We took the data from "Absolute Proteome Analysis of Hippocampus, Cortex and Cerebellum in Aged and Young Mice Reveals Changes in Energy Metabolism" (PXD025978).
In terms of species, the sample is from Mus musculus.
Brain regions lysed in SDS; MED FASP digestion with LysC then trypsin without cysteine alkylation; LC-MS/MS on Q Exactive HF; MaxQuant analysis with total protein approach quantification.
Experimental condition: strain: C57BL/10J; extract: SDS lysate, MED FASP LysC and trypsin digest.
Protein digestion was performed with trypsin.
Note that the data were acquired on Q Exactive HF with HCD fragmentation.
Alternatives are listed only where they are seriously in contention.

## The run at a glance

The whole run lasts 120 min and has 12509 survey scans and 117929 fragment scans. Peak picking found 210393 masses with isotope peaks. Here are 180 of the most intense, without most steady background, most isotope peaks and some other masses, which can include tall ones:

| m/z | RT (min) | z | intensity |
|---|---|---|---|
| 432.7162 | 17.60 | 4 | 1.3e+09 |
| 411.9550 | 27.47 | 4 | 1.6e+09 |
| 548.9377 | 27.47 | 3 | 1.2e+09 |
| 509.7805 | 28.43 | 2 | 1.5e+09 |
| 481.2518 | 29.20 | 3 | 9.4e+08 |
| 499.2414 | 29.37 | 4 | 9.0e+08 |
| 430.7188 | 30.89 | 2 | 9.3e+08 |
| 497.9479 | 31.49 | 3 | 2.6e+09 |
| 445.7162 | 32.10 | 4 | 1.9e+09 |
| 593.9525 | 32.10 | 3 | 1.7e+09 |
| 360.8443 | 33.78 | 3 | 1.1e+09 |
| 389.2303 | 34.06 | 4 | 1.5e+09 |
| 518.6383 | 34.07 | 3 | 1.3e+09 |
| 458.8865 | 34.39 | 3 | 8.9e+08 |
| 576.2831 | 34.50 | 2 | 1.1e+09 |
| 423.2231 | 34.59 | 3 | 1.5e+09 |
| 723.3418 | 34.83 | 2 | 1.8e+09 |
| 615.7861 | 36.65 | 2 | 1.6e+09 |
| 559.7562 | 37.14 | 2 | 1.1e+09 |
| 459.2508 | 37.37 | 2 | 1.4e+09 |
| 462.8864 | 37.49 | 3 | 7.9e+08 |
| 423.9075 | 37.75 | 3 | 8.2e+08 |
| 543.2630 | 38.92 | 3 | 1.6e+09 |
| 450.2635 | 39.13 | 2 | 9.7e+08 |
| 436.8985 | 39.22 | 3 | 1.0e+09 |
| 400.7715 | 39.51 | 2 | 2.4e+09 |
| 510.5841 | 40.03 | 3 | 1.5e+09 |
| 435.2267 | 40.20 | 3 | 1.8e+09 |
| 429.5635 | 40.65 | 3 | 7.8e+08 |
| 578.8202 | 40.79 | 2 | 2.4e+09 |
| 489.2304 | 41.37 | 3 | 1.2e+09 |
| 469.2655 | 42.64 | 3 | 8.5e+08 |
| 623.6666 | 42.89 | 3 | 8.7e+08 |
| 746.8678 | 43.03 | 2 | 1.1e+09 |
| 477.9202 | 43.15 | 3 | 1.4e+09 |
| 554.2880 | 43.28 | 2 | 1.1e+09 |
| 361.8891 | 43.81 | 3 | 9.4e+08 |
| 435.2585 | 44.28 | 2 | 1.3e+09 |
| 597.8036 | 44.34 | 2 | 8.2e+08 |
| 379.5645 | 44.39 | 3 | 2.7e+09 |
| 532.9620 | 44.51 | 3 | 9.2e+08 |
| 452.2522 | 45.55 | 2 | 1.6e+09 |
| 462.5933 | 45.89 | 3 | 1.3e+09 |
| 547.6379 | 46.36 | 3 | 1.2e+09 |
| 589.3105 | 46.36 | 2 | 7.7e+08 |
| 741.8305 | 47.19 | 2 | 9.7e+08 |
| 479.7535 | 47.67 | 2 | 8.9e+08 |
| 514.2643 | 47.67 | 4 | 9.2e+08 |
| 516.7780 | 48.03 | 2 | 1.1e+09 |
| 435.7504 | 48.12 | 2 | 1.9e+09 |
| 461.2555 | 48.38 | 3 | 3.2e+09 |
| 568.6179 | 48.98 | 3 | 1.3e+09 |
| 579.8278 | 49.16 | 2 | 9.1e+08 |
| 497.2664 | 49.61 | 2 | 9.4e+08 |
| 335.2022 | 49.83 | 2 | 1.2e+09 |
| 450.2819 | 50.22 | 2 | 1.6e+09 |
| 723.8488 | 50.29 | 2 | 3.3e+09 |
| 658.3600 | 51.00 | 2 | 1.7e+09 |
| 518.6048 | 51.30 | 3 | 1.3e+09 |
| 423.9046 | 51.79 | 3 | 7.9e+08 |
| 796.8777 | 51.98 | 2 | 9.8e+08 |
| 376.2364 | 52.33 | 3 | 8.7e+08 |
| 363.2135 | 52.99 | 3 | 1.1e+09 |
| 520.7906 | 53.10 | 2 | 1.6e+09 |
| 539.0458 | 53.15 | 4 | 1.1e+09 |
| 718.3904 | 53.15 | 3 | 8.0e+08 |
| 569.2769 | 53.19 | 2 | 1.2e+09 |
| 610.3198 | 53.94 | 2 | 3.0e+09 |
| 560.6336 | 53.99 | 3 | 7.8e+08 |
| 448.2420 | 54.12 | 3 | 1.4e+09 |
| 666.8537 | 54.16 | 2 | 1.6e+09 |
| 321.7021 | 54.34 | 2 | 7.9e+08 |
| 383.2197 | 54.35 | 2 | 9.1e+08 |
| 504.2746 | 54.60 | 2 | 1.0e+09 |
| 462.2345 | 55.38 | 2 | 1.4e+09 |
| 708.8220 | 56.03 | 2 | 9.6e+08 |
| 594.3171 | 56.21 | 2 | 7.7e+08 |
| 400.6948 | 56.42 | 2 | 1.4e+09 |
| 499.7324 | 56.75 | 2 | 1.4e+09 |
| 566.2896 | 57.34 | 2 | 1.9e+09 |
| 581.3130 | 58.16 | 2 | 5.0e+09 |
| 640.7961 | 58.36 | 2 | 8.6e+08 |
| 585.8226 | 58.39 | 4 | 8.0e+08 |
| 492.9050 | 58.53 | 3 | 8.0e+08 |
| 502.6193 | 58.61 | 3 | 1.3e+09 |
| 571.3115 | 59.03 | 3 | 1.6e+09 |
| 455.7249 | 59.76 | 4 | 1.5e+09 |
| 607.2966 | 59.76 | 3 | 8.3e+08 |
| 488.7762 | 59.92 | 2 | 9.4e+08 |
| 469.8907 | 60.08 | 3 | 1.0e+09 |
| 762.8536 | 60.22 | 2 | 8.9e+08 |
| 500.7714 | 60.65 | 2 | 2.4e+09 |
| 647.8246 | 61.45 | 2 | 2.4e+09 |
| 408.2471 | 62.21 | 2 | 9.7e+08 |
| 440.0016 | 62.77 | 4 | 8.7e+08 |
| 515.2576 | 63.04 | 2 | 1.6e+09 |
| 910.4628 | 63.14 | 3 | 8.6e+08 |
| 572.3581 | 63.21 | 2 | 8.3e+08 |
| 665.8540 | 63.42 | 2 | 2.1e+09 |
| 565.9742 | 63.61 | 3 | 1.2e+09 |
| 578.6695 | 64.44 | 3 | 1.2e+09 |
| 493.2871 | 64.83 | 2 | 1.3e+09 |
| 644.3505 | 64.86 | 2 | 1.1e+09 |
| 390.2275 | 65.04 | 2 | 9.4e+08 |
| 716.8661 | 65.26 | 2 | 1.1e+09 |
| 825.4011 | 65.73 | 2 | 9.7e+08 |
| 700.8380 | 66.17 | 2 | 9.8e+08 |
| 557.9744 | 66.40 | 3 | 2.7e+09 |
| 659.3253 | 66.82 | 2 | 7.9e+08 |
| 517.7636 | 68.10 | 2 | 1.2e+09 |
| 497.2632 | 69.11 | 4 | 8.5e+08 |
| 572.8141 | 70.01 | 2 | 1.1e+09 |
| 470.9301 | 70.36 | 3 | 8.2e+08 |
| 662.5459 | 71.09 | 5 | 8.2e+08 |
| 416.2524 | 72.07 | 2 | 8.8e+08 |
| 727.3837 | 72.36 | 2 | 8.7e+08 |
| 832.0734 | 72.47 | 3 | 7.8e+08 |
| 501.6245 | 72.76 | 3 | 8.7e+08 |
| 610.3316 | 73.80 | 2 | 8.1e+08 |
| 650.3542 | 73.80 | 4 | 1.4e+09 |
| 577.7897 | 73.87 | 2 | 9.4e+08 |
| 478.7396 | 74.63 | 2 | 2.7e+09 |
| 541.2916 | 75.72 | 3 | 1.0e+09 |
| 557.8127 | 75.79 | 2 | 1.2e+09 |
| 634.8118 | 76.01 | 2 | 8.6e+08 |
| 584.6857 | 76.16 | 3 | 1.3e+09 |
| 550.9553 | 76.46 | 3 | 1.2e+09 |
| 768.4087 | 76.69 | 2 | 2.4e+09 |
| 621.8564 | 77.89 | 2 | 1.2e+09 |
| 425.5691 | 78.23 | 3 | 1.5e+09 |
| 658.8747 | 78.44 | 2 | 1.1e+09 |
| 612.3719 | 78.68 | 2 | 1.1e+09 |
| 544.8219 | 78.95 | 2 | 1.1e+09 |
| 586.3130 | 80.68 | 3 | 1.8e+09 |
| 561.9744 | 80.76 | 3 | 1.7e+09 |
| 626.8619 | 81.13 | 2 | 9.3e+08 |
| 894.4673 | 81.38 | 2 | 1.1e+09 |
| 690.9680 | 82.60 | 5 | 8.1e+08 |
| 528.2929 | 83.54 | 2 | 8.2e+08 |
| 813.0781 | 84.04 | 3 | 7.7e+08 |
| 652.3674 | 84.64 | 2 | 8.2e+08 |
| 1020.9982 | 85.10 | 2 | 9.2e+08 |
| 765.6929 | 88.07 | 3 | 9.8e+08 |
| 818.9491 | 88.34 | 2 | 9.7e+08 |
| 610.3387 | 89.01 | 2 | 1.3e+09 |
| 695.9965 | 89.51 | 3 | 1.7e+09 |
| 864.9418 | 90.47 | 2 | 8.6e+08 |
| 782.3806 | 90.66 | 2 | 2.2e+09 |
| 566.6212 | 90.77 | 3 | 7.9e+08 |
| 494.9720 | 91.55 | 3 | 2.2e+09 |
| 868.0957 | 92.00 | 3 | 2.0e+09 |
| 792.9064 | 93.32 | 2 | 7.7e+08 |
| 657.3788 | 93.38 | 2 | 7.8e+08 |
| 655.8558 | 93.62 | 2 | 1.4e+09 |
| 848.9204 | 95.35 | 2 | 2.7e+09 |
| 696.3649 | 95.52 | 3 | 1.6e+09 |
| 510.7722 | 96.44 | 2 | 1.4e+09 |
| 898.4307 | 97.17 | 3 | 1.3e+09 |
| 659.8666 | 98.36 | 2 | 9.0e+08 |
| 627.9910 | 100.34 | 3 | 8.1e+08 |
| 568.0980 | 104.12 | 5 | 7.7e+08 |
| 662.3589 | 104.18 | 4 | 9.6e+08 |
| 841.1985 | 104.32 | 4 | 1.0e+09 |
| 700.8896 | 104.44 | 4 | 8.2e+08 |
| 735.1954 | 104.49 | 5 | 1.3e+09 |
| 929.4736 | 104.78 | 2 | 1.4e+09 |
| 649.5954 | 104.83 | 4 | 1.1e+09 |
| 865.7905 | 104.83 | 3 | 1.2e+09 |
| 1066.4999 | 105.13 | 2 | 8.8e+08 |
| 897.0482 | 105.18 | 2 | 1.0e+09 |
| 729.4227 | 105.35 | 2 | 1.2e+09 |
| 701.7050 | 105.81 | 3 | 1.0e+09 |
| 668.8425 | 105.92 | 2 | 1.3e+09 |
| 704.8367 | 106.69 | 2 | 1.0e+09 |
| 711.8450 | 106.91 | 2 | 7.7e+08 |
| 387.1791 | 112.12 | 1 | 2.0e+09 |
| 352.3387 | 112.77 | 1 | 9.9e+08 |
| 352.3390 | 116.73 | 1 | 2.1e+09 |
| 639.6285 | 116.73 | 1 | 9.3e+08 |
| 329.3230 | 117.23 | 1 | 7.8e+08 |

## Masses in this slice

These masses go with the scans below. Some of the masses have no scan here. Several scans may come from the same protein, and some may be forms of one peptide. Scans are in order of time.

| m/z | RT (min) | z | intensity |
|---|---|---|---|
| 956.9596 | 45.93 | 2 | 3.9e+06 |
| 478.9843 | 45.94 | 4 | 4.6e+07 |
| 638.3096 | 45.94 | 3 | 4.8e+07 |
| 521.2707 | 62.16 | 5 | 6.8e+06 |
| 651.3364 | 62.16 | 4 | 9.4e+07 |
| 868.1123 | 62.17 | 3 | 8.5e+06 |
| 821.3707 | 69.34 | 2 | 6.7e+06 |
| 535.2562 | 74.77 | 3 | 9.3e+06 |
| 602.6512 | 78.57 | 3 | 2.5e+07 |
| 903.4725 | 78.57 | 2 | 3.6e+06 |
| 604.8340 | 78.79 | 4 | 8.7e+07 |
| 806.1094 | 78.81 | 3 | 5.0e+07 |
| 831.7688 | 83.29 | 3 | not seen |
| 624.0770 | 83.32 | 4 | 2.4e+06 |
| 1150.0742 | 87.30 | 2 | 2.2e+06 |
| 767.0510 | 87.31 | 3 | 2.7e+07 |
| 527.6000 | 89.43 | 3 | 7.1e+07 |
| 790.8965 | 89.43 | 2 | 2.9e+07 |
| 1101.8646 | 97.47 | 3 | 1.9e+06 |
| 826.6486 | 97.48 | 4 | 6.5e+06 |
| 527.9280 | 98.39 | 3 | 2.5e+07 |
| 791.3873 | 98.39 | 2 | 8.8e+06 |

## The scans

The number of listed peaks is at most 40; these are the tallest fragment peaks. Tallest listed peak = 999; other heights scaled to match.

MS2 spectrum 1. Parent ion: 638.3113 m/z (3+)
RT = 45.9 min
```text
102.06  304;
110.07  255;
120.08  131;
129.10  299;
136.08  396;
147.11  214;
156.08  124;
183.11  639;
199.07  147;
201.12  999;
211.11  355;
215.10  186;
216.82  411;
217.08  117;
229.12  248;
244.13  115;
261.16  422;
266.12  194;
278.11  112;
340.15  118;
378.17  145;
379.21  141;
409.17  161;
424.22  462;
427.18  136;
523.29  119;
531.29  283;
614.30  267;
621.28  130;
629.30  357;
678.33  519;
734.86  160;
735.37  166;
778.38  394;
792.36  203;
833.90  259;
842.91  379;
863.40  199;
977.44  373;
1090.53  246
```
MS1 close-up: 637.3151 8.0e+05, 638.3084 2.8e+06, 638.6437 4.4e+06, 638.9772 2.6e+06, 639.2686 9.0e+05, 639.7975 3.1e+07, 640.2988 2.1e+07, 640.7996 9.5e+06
Labelled peaks: y1 at 156.08, y5 at 629.30, y6 at 792.36, y7 at 863.40, y8 at 977.44, y9 at 1090.53, y10²⁺ at 614.30, y12²⁺ at 678.33, y13²⁺ at 734.86, y14²⁺ at 778.38, y15²⁺ at 842.91, b2 at 229.12, y15-H2O²⁺ at 833.90, b2-H2O at 211.11, b3-H2O at 340.15, b4-H2O at 427.18, a1 at 102.06, a2 at 201.12, int. ES-H2O at 199.07, int. ES at 217.08, int. GAH at 266.12, int. IGAH at 379.21, imm H at 110.07, imm Y at 136.08
Plausible peptides:
1. EVESIGAHLNAYSTREH (99%)
From: Cytochrome b-c1 complex subunit 1, mitochondrial (Uqcrc1, Q9CZ13)

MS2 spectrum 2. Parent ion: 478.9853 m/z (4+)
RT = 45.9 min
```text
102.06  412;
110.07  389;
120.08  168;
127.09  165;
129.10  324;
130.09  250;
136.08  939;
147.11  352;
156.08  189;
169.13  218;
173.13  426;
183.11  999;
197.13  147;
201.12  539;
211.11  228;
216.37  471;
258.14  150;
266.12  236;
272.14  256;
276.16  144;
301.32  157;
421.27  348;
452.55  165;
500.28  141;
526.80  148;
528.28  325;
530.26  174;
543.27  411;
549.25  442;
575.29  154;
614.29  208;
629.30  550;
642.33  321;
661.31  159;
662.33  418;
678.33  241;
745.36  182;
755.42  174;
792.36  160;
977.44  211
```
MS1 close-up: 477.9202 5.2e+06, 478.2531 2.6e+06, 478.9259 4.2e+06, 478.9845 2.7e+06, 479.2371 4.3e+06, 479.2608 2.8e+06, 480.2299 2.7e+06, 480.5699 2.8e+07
The same neutral mass as scan 1, at another charge and at about the same time. Shared peaks include scan 1's y1, y5, y6, y8 and y12²⁺.
Labelled peaks: y1 at 156.08, y5 at 629.30, y6 at 792.36, y8 at 977.44, y12²⁺ at 678.33, y12³⁺ at 452.55, b2-H2O at 211.11, a1 at 102.06, a2 at 201.12, int. SIG at 258.14, int. GAH at 266.12, imm H at 110.07, imm Y at 136.08
Plausible peptides:
1. EVESIGAHLNAYSTREH (90%)
From: Cytochrome b-c1 complex subunit 1, mitochondrial (Uqcrc1, Q9CZ13)

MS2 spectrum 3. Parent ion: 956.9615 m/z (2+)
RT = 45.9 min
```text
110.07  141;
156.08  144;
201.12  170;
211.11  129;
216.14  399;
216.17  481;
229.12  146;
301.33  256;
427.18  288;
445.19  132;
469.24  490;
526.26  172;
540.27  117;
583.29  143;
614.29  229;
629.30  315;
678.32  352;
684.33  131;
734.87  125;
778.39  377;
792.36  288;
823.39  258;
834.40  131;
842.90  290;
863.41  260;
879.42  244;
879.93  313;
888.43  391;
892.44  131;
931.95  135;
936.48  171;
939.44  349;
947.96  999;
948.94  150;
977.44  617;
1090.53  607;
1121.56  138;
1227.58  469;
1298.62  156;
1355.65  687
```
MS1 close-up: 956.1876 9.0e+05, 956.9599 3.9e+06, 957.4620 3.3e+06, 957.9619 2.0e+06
The same neutral mass as scan 1, at another charge and at about the same time. Shared peaks include that scan's y7, y8, y9, y10²⁺, y12²⁺, y13²⁺, y14²⁺ and y15²⁺.
Labelled peaks: y1 at 156.08, y5 at 629.30, y6 at 792.36, y7 at 863.41, y8 at 977.44, y9 at 1090.53, y10 at 1227.58, y10²⁺ at 614.29, y11 at 1298.62, y12 at 1355.65, y12²⁺ at 678.32, y13²⁺ at 734.87, y14²⁺ at 778.39, y15²⁺ at 842.90, y16²⁺ at 892.44, b2 at 229.12, b4 at 445.19, b8 at 823.39, b9 at 936.48, b11 at 1121.56, b16²⁺ at 879.42, b2-H2O at 211.11, b4-H2O at 427.18, b5-H2O at 540.27, a2 at 201.12, p-H2O²⁺ at 947.96, imm H at 110.07, b16²⁺ iso1 at 879.93
Plausible peptides:
1. EVESIGAHLNAYSTREH (99%)
From: Cytochrome b-c1 complex subunit 1, mitochondrial (Uqcrc1, Q9CZ13)

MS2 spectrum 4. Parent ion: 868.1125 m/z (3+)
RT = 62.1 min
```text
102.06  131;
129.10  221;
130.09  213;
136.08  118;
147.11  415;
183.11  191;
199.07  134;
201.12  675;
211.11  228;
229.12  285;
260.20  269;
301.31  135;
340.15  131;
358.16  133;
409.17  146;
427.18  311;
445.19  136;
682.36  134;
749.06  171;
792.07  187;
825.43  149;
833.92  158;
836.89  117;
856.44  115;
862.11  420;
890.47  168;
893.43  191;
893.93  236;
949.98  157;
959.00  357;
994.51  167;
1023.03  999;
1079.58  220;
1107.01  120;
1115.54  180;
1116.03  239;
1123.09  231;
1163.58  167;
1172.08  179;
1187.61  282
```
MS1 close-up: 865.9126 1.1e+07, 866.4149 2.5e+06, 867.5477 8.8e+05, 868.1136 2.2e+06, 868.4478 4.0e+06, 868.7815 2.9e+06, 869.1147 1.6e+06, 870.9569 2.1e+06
Relative to scan 1, the neutral mass is about 689.40 Da heavier. Recurring here: that scan's b2. Shifted by that mass, divided by the ion's charge: scan 1's y10²⁺ to 959.00 (y16²⁺ here), y12²⁺ to 1023.03 (y18²⁺ here), y13²⁺ to 1079.58 (y19²⁺ here), y14²⁺ to 1123.09 (y20²⁺ here), y15²⁺ to 1187.61 (y21²⁺ here).
Labelled peaks: y1 at 147.11, y2 at 260.20, y14²⁺ at 833.92, y15²⁺ at 890.47, y16²⁺ at 959.00, y17²⁺ at 994.51, y18²⁺ at 1023.03, y19²⁺ at 1079.58, y20²⁺ at 1123.09, y20³⁺ at 749.06, y21²⁺ at 1187.61, y21³⁺ at 792.07, b2 at 229.12, b3 at 358.16, b4 at 445.19, b20²⁺ at 1115.54, b21²⁺ at 1172.08, y1-H2O at 129.10, y1-NH3 at 130.09, b2-H2O at 211.11, b3-H2O at 340.15, b4-H2O at 427.18, b20-NH3²⁺ at 1107.01, a1 at 102.06, a2 at 201.12, p-H2O³⁺ at 862.11, imm Y at 136.08
Plausible peptides:
1. EVESIGAHLNAYSTREHTAYLIK (99%)
From: Cytochrome b-c1 complex subunit 1, mitochondrial (Uqcrc1, Q9CZ13)

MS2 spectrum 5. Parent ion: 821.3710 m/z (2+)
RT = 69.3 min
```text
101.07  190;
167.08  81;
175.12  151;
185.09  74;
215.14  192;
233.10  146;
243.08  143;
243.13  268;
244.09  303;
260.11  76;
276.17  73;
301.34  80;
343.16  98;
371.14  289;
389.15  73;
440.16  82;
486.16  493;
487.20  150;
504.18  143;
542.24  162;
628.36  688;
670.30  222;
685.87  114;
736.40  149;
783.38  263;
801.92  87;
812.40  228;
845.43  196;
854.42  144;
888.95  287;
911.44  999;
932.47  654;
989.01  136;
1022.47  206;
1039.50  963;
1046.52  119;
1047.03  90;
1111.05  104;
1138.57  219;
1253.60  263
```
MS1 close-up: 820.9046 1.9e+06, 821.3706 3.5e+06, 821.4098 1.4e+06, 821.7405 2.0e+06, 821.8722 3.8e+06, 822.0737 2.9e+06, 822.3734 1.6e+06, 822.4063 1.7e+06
Labelled peaks: y1 at 175.12, y2 at 276.17, y4 at 542.24, y5 at 670.30, y6 at 783.38, y7 at 854.42, y8 at 911.44, y9 at 1039.50, y10 at 1138.57, y11 at 1253.60, b3 at 389.15, b4 at 504.18, y9-NH3 at 1022.47, b2-H2O at 243.08, b3-H2O at 371.14, b4-H2O at 486.16, a2 at 233.10, int. QD at 244.09, int. MQ at 260.11, int. QDV at 343.16, imm Q at 101.07
Plausible peptides:
1. EMQDVQGALQCYTR (99%)
From: UDP-N-acetylglucosamine--peptide N-acetylglucosaminyltransferase 110 kDa subunit (Ogt, Q8CGY8)

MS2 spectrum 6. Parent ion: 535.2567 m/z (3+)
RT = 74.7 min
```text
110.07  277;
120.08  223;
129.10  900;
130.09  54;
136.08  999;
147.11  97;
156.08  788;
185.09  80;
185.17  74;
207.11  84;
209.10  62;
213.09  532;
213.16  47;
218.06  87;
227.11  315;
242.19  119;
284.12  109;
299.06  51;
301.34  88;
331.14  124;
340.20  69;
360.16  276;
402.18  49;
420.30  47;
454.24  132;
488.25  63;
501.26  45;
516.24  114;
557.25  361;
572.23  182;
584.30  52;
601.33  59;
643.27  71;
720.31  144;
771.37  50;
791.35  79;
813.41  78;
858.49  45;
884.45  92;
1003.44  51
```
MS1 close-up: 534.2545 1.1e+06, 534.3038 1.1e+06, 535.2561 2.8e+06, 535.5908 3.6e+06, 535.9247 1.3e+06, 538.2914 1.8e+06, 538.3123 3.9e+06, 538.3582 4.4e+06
Labelled peaks: y1 at 156.08, y2 at 227.11, y3 at 340.20, y4 at 454.24, y5 at 557.25, y6 at 720.31, y7 at 791.35, y9 at 1003.44, b2 at 242.19, b5 at 601.33, b7 at 813.41, b8 at 884.45, y2-H2O at 209.10, b5-NH3 at 584.30, int. PD-CO at 185.09, int. PD at 213.09, int. CN at 218.06, int. PDA at 284.12, int. CNL at 331.14, int. PDF at 360.16, int. CNLA at 402.18, int. KPDF at 488.25, int. PDFPD at 572.23, int. PDFPDA at 643.27, imm H at 110.07, imm F at 120.08, imm Y at 136.08
Plausible peptides:
1. LKPDFPDAYCNLAH (98%)
From: UDP-N-acetylglucosamine--peptide N-acetylglucosaminyltransferase 110 kDa subunit (Ogt, Q8CGY8)

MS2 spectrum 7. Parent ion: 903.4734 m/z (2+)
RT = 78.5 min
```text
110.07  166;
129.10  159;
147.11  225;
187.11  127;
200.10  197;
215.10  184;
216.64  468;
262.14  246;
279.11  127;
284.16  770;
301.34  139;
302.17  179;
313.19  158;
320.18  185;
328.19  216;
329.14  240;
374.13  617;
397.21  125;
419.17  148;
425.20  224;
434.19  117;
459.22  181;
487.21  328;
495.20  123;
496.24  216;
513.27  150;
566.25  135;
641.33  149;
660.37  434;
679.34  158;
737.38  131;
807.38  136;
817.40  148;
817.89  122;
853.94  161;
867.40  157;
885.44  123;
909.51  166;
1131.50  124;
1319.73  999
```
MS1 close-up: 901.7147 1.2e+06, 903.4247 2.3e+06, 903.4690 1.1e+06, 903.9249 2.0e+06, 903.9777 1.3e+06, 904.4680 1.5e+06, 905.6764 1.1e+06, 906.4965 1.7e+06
Labelled peaks: y1 at 147.11, y8 at 909.51, y12 at 1319.73, y12²⁺ at 660.37, b4 at 374.13, b5 at 487.21, y1-H2O at 129.10, a5 at 459.22
Plausible peptides:
1. DSGNIPEAIASYRTALK (90%)
From: UDP-N-acetylglucosamine--peptide N-acetylglucosaminyltransferase 110 kDa subunit (Ogt, Q8CGY8)

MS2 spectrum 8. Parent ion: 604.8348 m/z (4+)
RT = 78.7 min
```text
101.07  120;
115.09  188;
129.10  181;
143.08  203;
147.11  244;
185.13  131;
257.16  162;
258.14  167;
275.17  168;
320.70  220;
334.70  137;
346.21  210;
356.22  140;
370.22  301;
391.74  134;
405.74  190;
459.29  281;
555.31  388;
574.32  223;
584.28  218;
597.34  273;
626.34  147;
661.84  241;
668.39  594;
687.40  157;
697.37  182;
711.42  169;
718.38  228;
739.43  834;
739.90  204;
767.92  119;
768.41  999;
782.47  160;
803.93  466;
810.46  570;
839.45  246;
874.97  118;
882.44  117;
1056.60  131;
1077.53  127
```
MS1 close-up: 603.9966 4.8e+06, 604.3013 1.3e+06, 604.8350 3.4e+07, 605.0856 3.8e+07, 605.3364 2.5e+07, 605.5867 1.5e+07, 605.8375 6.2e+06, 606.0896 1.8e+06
Labelled peaks: y1 at 147.11, y2 at 275.17, y3 at 346.21, y4 at 459.29, y5 at 574.32, y6 at 687.40, y9 at 1056.60, y10²⁺ at 597.34, y13²⁺ at 739.90, y14²⁺ at 768.41, y15²⁺ at 803.93, y16²⁺ at 839.45, y17²⁺ at 874.97, b5 at 555.31, b6 at 668.39, b6²⁺ at 334.70, b7 at 739.43, b7²⁺ at 370.22, b8 at 810.46, b8²⁺ at 405.74, y1-H2O at 129.10, y2-H2O at 257.16, y2-NH3 at 258.14, y7-H2O²⁺ at 391.74, a8 at 782.47, int. AA-CO at 115.09, int. AA at 143.08, int. LA at 185.13, imm Q at 101.07
Plausible peptides:
1. APRMVLAAAGGVEHQQLLDLAQK (99%)
From: Cytochrome b-c1 complex subunit 1, mitochondrial (Uqcrc1, Q9CZ13)

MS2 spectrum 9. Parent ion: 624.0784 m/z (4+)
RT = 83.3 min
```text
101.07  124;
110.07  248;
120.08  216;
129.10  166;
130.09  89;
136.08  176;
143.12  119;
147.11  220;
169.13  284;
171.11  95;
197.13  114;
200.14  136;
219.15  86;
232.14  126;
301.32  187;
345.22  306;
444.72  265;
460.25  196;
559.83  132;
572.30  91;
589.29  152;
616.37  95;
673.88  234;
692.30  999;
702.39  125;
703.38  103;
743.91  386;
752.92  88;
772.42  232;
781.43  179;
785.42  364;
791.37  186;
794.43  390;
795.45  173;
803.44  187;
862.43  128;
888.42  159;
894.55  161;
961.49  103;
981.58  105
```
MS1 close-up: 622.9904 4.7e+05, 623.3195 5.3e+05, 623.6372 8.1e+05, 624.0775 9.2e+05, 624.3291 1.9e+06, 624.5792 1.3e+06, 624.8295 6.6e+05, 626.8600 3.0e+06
Labelled peaks: y2 at 232.14, y3 at 345.22, y4 at 460.25, y5 at 589.29, y6 at 692.30, y7 at 791.37, y8 at 888.42, y8²⁺ at 444.72, b8 at 894.55, b9 at 981.58, b10²⁺ at 559.83, b11²⁺ at 616.37, b12²⁺ at 673.88, b13²⁺ at 702.39, b14²⁺ at 752.92, b15²⁺ at 803.44, b14-H2O²⁺ at 743.91, b15-H2O²⁺ at 794.43, a2 at 200.14, int. IG-CO at 143.12, int. PV-CO at 169.13, int. IG at 171.11, int. PV at 197.13, imm H at 110.07
Plausible peptides:
1. NILRNALVSHLDGTTPVCEDIGR (99%)
From: Cytochrome b-c1 complex subunit 1, mitochondrial (Uqcrc1, Q9CZ13)

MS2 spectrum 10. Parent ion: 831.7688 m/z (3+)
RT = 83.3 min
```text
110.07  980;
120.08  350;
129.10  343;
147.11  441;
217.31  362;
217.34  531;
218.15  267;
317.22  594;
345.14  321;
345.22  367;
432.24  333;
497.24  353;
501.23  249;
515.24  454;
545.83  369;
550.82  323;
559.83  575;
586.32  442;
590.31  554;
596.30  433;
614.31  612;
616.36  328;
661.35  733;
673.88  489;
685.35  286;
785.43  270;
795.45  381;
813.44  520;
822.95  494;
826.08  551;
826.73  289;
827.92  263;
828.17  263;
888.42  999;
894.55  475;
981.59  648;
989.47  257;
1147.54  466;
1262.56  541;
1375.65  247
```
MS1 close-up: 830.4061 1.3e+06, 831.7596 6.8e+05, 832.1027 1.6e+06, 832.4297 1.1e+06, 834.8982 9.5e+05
The same neutral mass as scan 9, at another charge and at about the same time. Recurring here: scan 9's b8, b9, b10²⁺, b11²⁺, b12²⁺, y3 and y8.
Labelled peaks: y3 at 345.22, y8 at 888.42, y9 at 989.47, y11 at 1147.54, y12 at 1262.56, y13 at 1375.65, b8 at 894.55, b9 at 981.59, b10²⁺ at 559.83, b11²⁺ at 616.36, b12²⁺ at 673.88, b10-H2O²⁺ at 550.82, imm H at 110.07
Plausible peptides:
1. NILRNALVSHLDGTTPVCEDIGR (90%)
From: Cytochrome b-c1 complex subunit 1, mitochondrial (Uqcrc1, Q9CZ13)

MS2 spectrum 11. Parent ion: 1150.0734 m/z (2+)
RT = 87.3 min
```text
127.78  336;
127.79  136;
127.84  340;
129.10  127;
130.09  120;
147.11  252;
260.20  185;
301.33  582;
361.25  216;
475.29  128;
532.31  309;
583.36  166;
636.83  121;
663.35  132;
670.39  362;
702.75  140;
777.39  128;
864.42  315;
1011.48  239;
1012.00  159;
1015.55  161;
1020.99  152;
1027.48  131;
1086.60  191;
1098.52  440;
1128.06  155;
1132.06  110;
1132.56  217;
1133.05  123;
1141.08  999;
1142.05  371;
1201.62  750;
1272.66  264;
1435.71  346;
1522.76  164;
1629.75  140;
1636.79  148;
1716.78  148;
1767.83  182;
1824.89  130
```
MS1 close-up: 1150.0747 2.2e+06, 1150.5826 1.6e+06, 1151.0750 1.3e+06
Labelled peaks: y1 at 147.11, y2 at 260.20, y3 at 361.25, y4 at 475.29, y5 at 532.31, y6 at 663.35, y7 at 777.39, y8 at 864.42, y9 at 1027.48, y10 at 1098.52, y15 at 1629.75, y16 at 1716.78, b5 at 583.36, b6 at 670.39, b9 at 1015.55, b10 at 1086.60, b11 at 1201.62, b12 at 1272.66, b12²⁺ at 636.83, b13 at 1435.71, b14 at 1522.76, b15 at 1636.79, b16 at 1767.83, b17 at 1824.89, y1-H2O at 129.10, y1-NH3 at 130.09, b19-H2O²⁺ at 1011.48, p-H2O²⁺ at 1141.08
Plausible peptides:
1. EAIRISPTFADAYSNMGNTLK (98%)
From: UDP-N-acetylglucosamine--peptide N-acetylglucosaminyltransferase 110 kDa subunit (Ogt, Q8CGY8)

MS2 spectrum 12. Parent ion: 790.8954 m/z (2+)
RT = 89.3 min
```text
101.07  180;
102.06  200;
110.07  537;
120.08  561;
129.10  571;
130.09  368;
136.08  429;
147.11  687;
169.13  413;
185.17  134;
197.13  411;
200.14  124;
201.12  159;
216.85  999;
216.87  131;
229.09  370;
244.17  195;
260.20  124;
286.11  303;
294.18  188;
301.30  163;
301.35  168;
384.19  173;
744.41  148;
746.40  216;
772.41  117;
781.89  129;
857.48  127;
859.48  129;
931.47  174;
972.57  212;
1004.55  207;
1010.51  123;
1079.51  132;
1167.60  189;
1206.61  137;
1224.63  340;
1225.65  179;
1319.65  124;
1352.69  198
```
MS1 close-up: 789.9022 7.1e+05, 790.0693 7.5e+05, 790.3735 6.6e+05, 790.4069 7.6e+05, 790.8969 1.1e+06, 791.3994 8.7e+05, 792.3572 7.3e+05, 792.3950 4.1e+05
Labelled peaks: y1 at 147.11, y2 at 294.18, y6 at 744.41, y7 at 857.48, y8 at 1004.55, y9 at 1167.60, y10 at 1224.63, y12 at 1352.69, b2 at 229.09, b3 at 286.11, y1-H2O at 129.10, y1-NH3 at 130.09, y10-H2O at 1206.61, p-H2O²⁺ at 781.89, imm E at 102.06, imm H at 110.07, imm F at 120.08, imm Y at 136.08
Plausible peptides:
1. NNGAGYFLEHLAFK (99%)
From: Cytochrome b-c1 complex subunit 1, mitochondrial (Uqcrc1, Q9CZ13)

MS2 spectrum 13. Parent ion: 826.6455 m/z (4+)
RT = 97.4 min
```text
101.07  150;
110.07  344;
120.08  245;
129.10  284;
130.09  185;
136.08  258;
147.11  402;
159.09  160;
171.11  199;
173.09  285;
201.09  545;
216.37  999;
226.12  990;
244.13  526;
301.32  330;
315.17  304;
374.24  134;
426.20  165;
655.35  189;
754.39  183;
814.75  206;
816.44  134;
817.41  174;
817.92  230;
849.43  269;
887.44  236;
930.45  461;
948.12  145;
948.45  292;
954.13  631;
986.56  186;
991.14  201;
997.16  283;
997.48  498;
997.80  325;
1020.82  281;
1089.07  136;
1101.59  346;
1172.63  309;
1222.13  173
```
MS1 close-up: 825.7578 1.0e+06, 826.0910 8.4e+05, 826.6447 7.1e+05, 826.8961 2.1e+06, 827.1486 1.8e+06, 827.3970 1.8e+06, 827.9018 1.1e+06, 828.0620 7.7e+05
Labelled peaks: y1 at 147.11, y3 at 374.24, y9 at 986.56, y10 at 1101.59, y11 at 1172.63, y12²⁺ at 655.35, y14²⁺ at 754.39, y22³⁺ at 814.75, y24³⁺ at 887.44, y25³⁺ at 930.45, y26³⁺ at 954.13, y28³⁺ at 1020.82, b3 at 244.13, b4 at 315.17, y1-H2O at 129.10, y1-NH3 at 130.09, b3-H2O at 226.12, b5-H2O at 426.20, int. VA at 171.11, int. TA at 173.09, int. AE at 201.09, imm H at 110.07, imm Y at 136.08
Plausible peptides:
1. GSVAEAEDCYNTALRLCPTHADSLNNLANIK (90%)
From: UDP-N-acetylglucosamine--peptide N-acetylglucosaminyltransferase 110 kDa subunit (Ogt, Q8CGY8)

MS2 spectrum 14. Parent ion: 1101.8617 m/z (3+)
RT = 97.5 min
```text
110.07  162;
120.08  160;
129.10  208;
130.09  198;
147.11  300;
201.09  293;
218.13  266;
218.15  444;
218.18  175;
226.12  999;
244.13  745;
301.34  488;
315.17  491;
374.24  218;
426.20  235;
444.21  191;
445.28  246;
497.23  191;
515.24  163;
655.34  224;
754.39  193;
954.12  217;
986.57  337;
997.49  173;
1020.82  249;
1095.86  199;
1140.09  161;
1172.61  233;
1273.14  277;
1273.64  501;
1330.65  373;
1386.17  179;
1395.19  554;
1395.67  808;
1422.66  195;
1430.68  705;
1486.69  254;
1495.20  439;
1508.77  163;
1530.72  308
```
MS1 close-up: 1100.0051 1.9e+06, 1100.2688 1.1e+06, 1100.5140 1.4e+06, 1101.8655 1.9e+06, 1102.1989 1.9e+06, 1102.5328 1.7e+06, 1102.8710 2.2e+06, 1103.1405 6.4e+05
The same neutral mass as scan 13, in a different charge state and at about the same time. Recurring here: scan 13's b4, y1, y3, y9, y11, y12²⁺, y14²⁺ and y28³⁺.
Labelled peaks: y1 at 147.11, y3 at 374.24, y4 at 445.28, y9 at 986.57, y11 at 1172.61, y12²⁺ at 655.34, y14²⁺ at 754.39, y21²⁺ at 1140.09, y23²⁺ at 1273.14, y24²⁺ at 1330.65, y25²⁺ at 1395.19, y26²⁺ at 1430.68, y27²⁺ at 1495.20, y28²⁺ at 1530.72, y28³⁺ at 1020.82, b3 at 244.13, b4 at 315.17, b5 at 444.21, b6 at 515.24, y1-H2O at 129.10, y1-NH3 at 130.09, y25-H2O²⁺ at 1386.17, y27-NH3²⁺ at 1486.69, b3-H2O at 226.12, b5-H2O at 426.20, b6-H2O at 497.23, p-H2O³⁺ at 1095.86, int. AE at 201.09, imm H at 110.07, y23²⁺ iso1 at 1273.64
Plausible peptides:
1. GSVAEAEDCYNTALRLCPTHADSLNNLANIK (90%)
From: UDP-N-acetylglucosamine--peptide N-acetylglucosaminyltransferase 110 kDa subunit (Ogt, Q8CGY8)

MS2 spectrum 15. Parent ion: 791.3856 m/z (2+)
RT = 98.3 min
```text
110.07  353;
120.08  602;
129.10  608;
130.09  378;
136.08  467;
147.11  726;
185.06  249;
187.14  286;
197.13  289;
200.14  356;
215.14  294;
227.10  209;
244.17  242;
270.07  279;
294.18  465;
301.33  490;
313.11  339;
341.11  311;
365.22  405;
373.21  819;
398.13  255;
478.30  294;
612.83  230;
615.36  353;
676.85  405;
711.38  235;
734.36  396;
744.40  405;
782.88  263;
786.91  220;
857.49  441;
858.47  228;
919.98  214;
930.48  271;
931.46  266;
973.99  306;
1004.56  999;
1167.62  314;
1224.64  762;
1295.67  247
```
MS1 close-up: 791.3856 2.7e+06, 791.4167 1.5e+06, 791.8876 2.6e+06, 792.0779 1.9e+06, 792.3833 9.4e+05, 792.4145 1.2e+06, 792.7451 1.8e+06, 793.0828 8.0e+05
Against scan 12, the neutral mass is about 0.98 Da heavier. Shared peaks include scan 12's y1, y2, y6, y7, y8, y9 and y10.
Labelled peaks: y1 at 147.11, y2 at 294.18, y3 at 365.22, y4 at 478.30, y5 at 615.36, y6 at 744.40, y7 at 857.49, y8 at 1004.56, y9 at 1167.62, y10 at 1224.64, y10²⁺ at 612.83, y11 at 1295.67, y12²⁺ at 676.85, y13²⁺ at 734.36, y1-H2O at 129.10, y1-NH3 at 130.09, b3-NH3 at 270.07, b4-NH3 at 341.11, b5-NH3 at 398.13, p-NH3²⁺ at 782.88, imm H at 110.07, imm F at 120.08, imm Y at 136.08
Plausible peptides:
1. NN(deam)GAGYFLEHLAFK (99%)
From: Cytochrome b-c1 complex subunit 1, mitochondrial (Uqcrc1, Q9CZ13)

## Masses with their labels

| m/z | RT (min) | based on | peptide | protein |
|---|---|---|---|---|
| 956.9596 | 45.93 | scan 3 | EVESIGAHLNAYSTREH | Uqcrc1 |
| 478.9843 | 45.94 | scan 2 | EVESIGAHLNAYSTREH | Uqcrc1 |
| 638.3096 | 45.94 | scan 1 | EVESIGAHLNAYSTREH | Uqcrc1 |
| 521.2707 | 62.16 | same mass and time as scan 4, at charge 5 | EVESIGAHLNAYSTREHTAYLIK | Uqcrc1 |
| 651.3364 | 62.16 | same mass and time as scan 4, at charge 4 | EVESIGAHLNAYSTREHTAYLIK | Uqcrc1 |
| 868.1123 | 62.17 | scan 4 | EVESIGAHLNAYSTREHTAYLIK | Uqcrc1 |
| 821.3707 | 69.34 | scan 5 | EMQDVQGALQCYTR | Ogt |
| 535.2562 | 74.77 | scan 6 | LKPDFPDAYCNLAH | Ogt |
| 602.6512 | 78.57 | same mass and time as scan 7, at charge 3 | DSGNIPEAIASYRTALK | Ogt |
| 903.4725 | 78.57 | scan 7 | DSGNIPEAIASYRTALK | Ogt |
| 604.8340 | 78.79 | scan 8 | APRMVLAAAGGVEHQQLLDLAQK | Uqcrc1 |
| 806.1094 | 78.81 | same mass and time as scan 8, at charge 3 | APRMVLAAAGGVEHQQLLDLAQK | Uqcrc1 |
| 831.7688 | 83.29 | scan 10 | NILRNALVSHLDGTTPVCEDIGR | Uqcrc1 |
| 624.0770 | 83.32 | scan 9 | NILRNALVSHLDGTTPVCEDIGR | Uqcrc1 |
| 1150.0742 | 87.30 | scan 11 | EAIRISPTFADAYSNMGNTLK | Ogt |
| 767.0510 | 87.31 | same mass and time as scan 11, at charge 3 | EAIRISPTFADAYSNMGNTLK | Ogt |
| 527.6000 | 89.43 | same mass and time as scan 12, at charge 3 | NNGAGYFLEHLAFK | Uqcrc1 |
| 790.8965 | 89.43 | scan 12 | NNGAGYFLEHLAFK | Uqcrc1 |
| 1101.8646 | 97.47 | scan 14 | GSVAEAEDCYNTALRLCPTHADSLNNLANIK | Ogt |
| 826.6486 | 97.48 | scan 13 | GSVAEAEDCYNTALRLCPTHADSLNNLANIK | Ogt |
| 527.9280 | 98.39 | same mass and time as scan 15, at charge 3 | NN(deam)GAGYFLEHLAFK | Uqcrc1 |
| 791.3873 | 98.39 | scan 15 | NN(deam)GAGYFLEHLAFK | Uqcrc1 |

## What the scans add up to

- Scans 1, 2, 3, 4, 8, 9, 10, 12 and 15: 5 peptides of Cytochrome b-c1 complex subunit 1, mitochondrial (Uqcrc1, Q9CZ13). These scans cover residues 86-99, 112-134, 226-248 and 393-415 of its 480 residues.
- Scans 5, 6, 7, 11, 13 and 14: 5 peptides of UDP-N-acetylglucosamine--peptide N-acetylglucosaminyltransferase 110 kDa subunit (Ogt, Q8CGY8). These scans cover residues 307-337, 386-420 and 441-471 of its 1046 residues.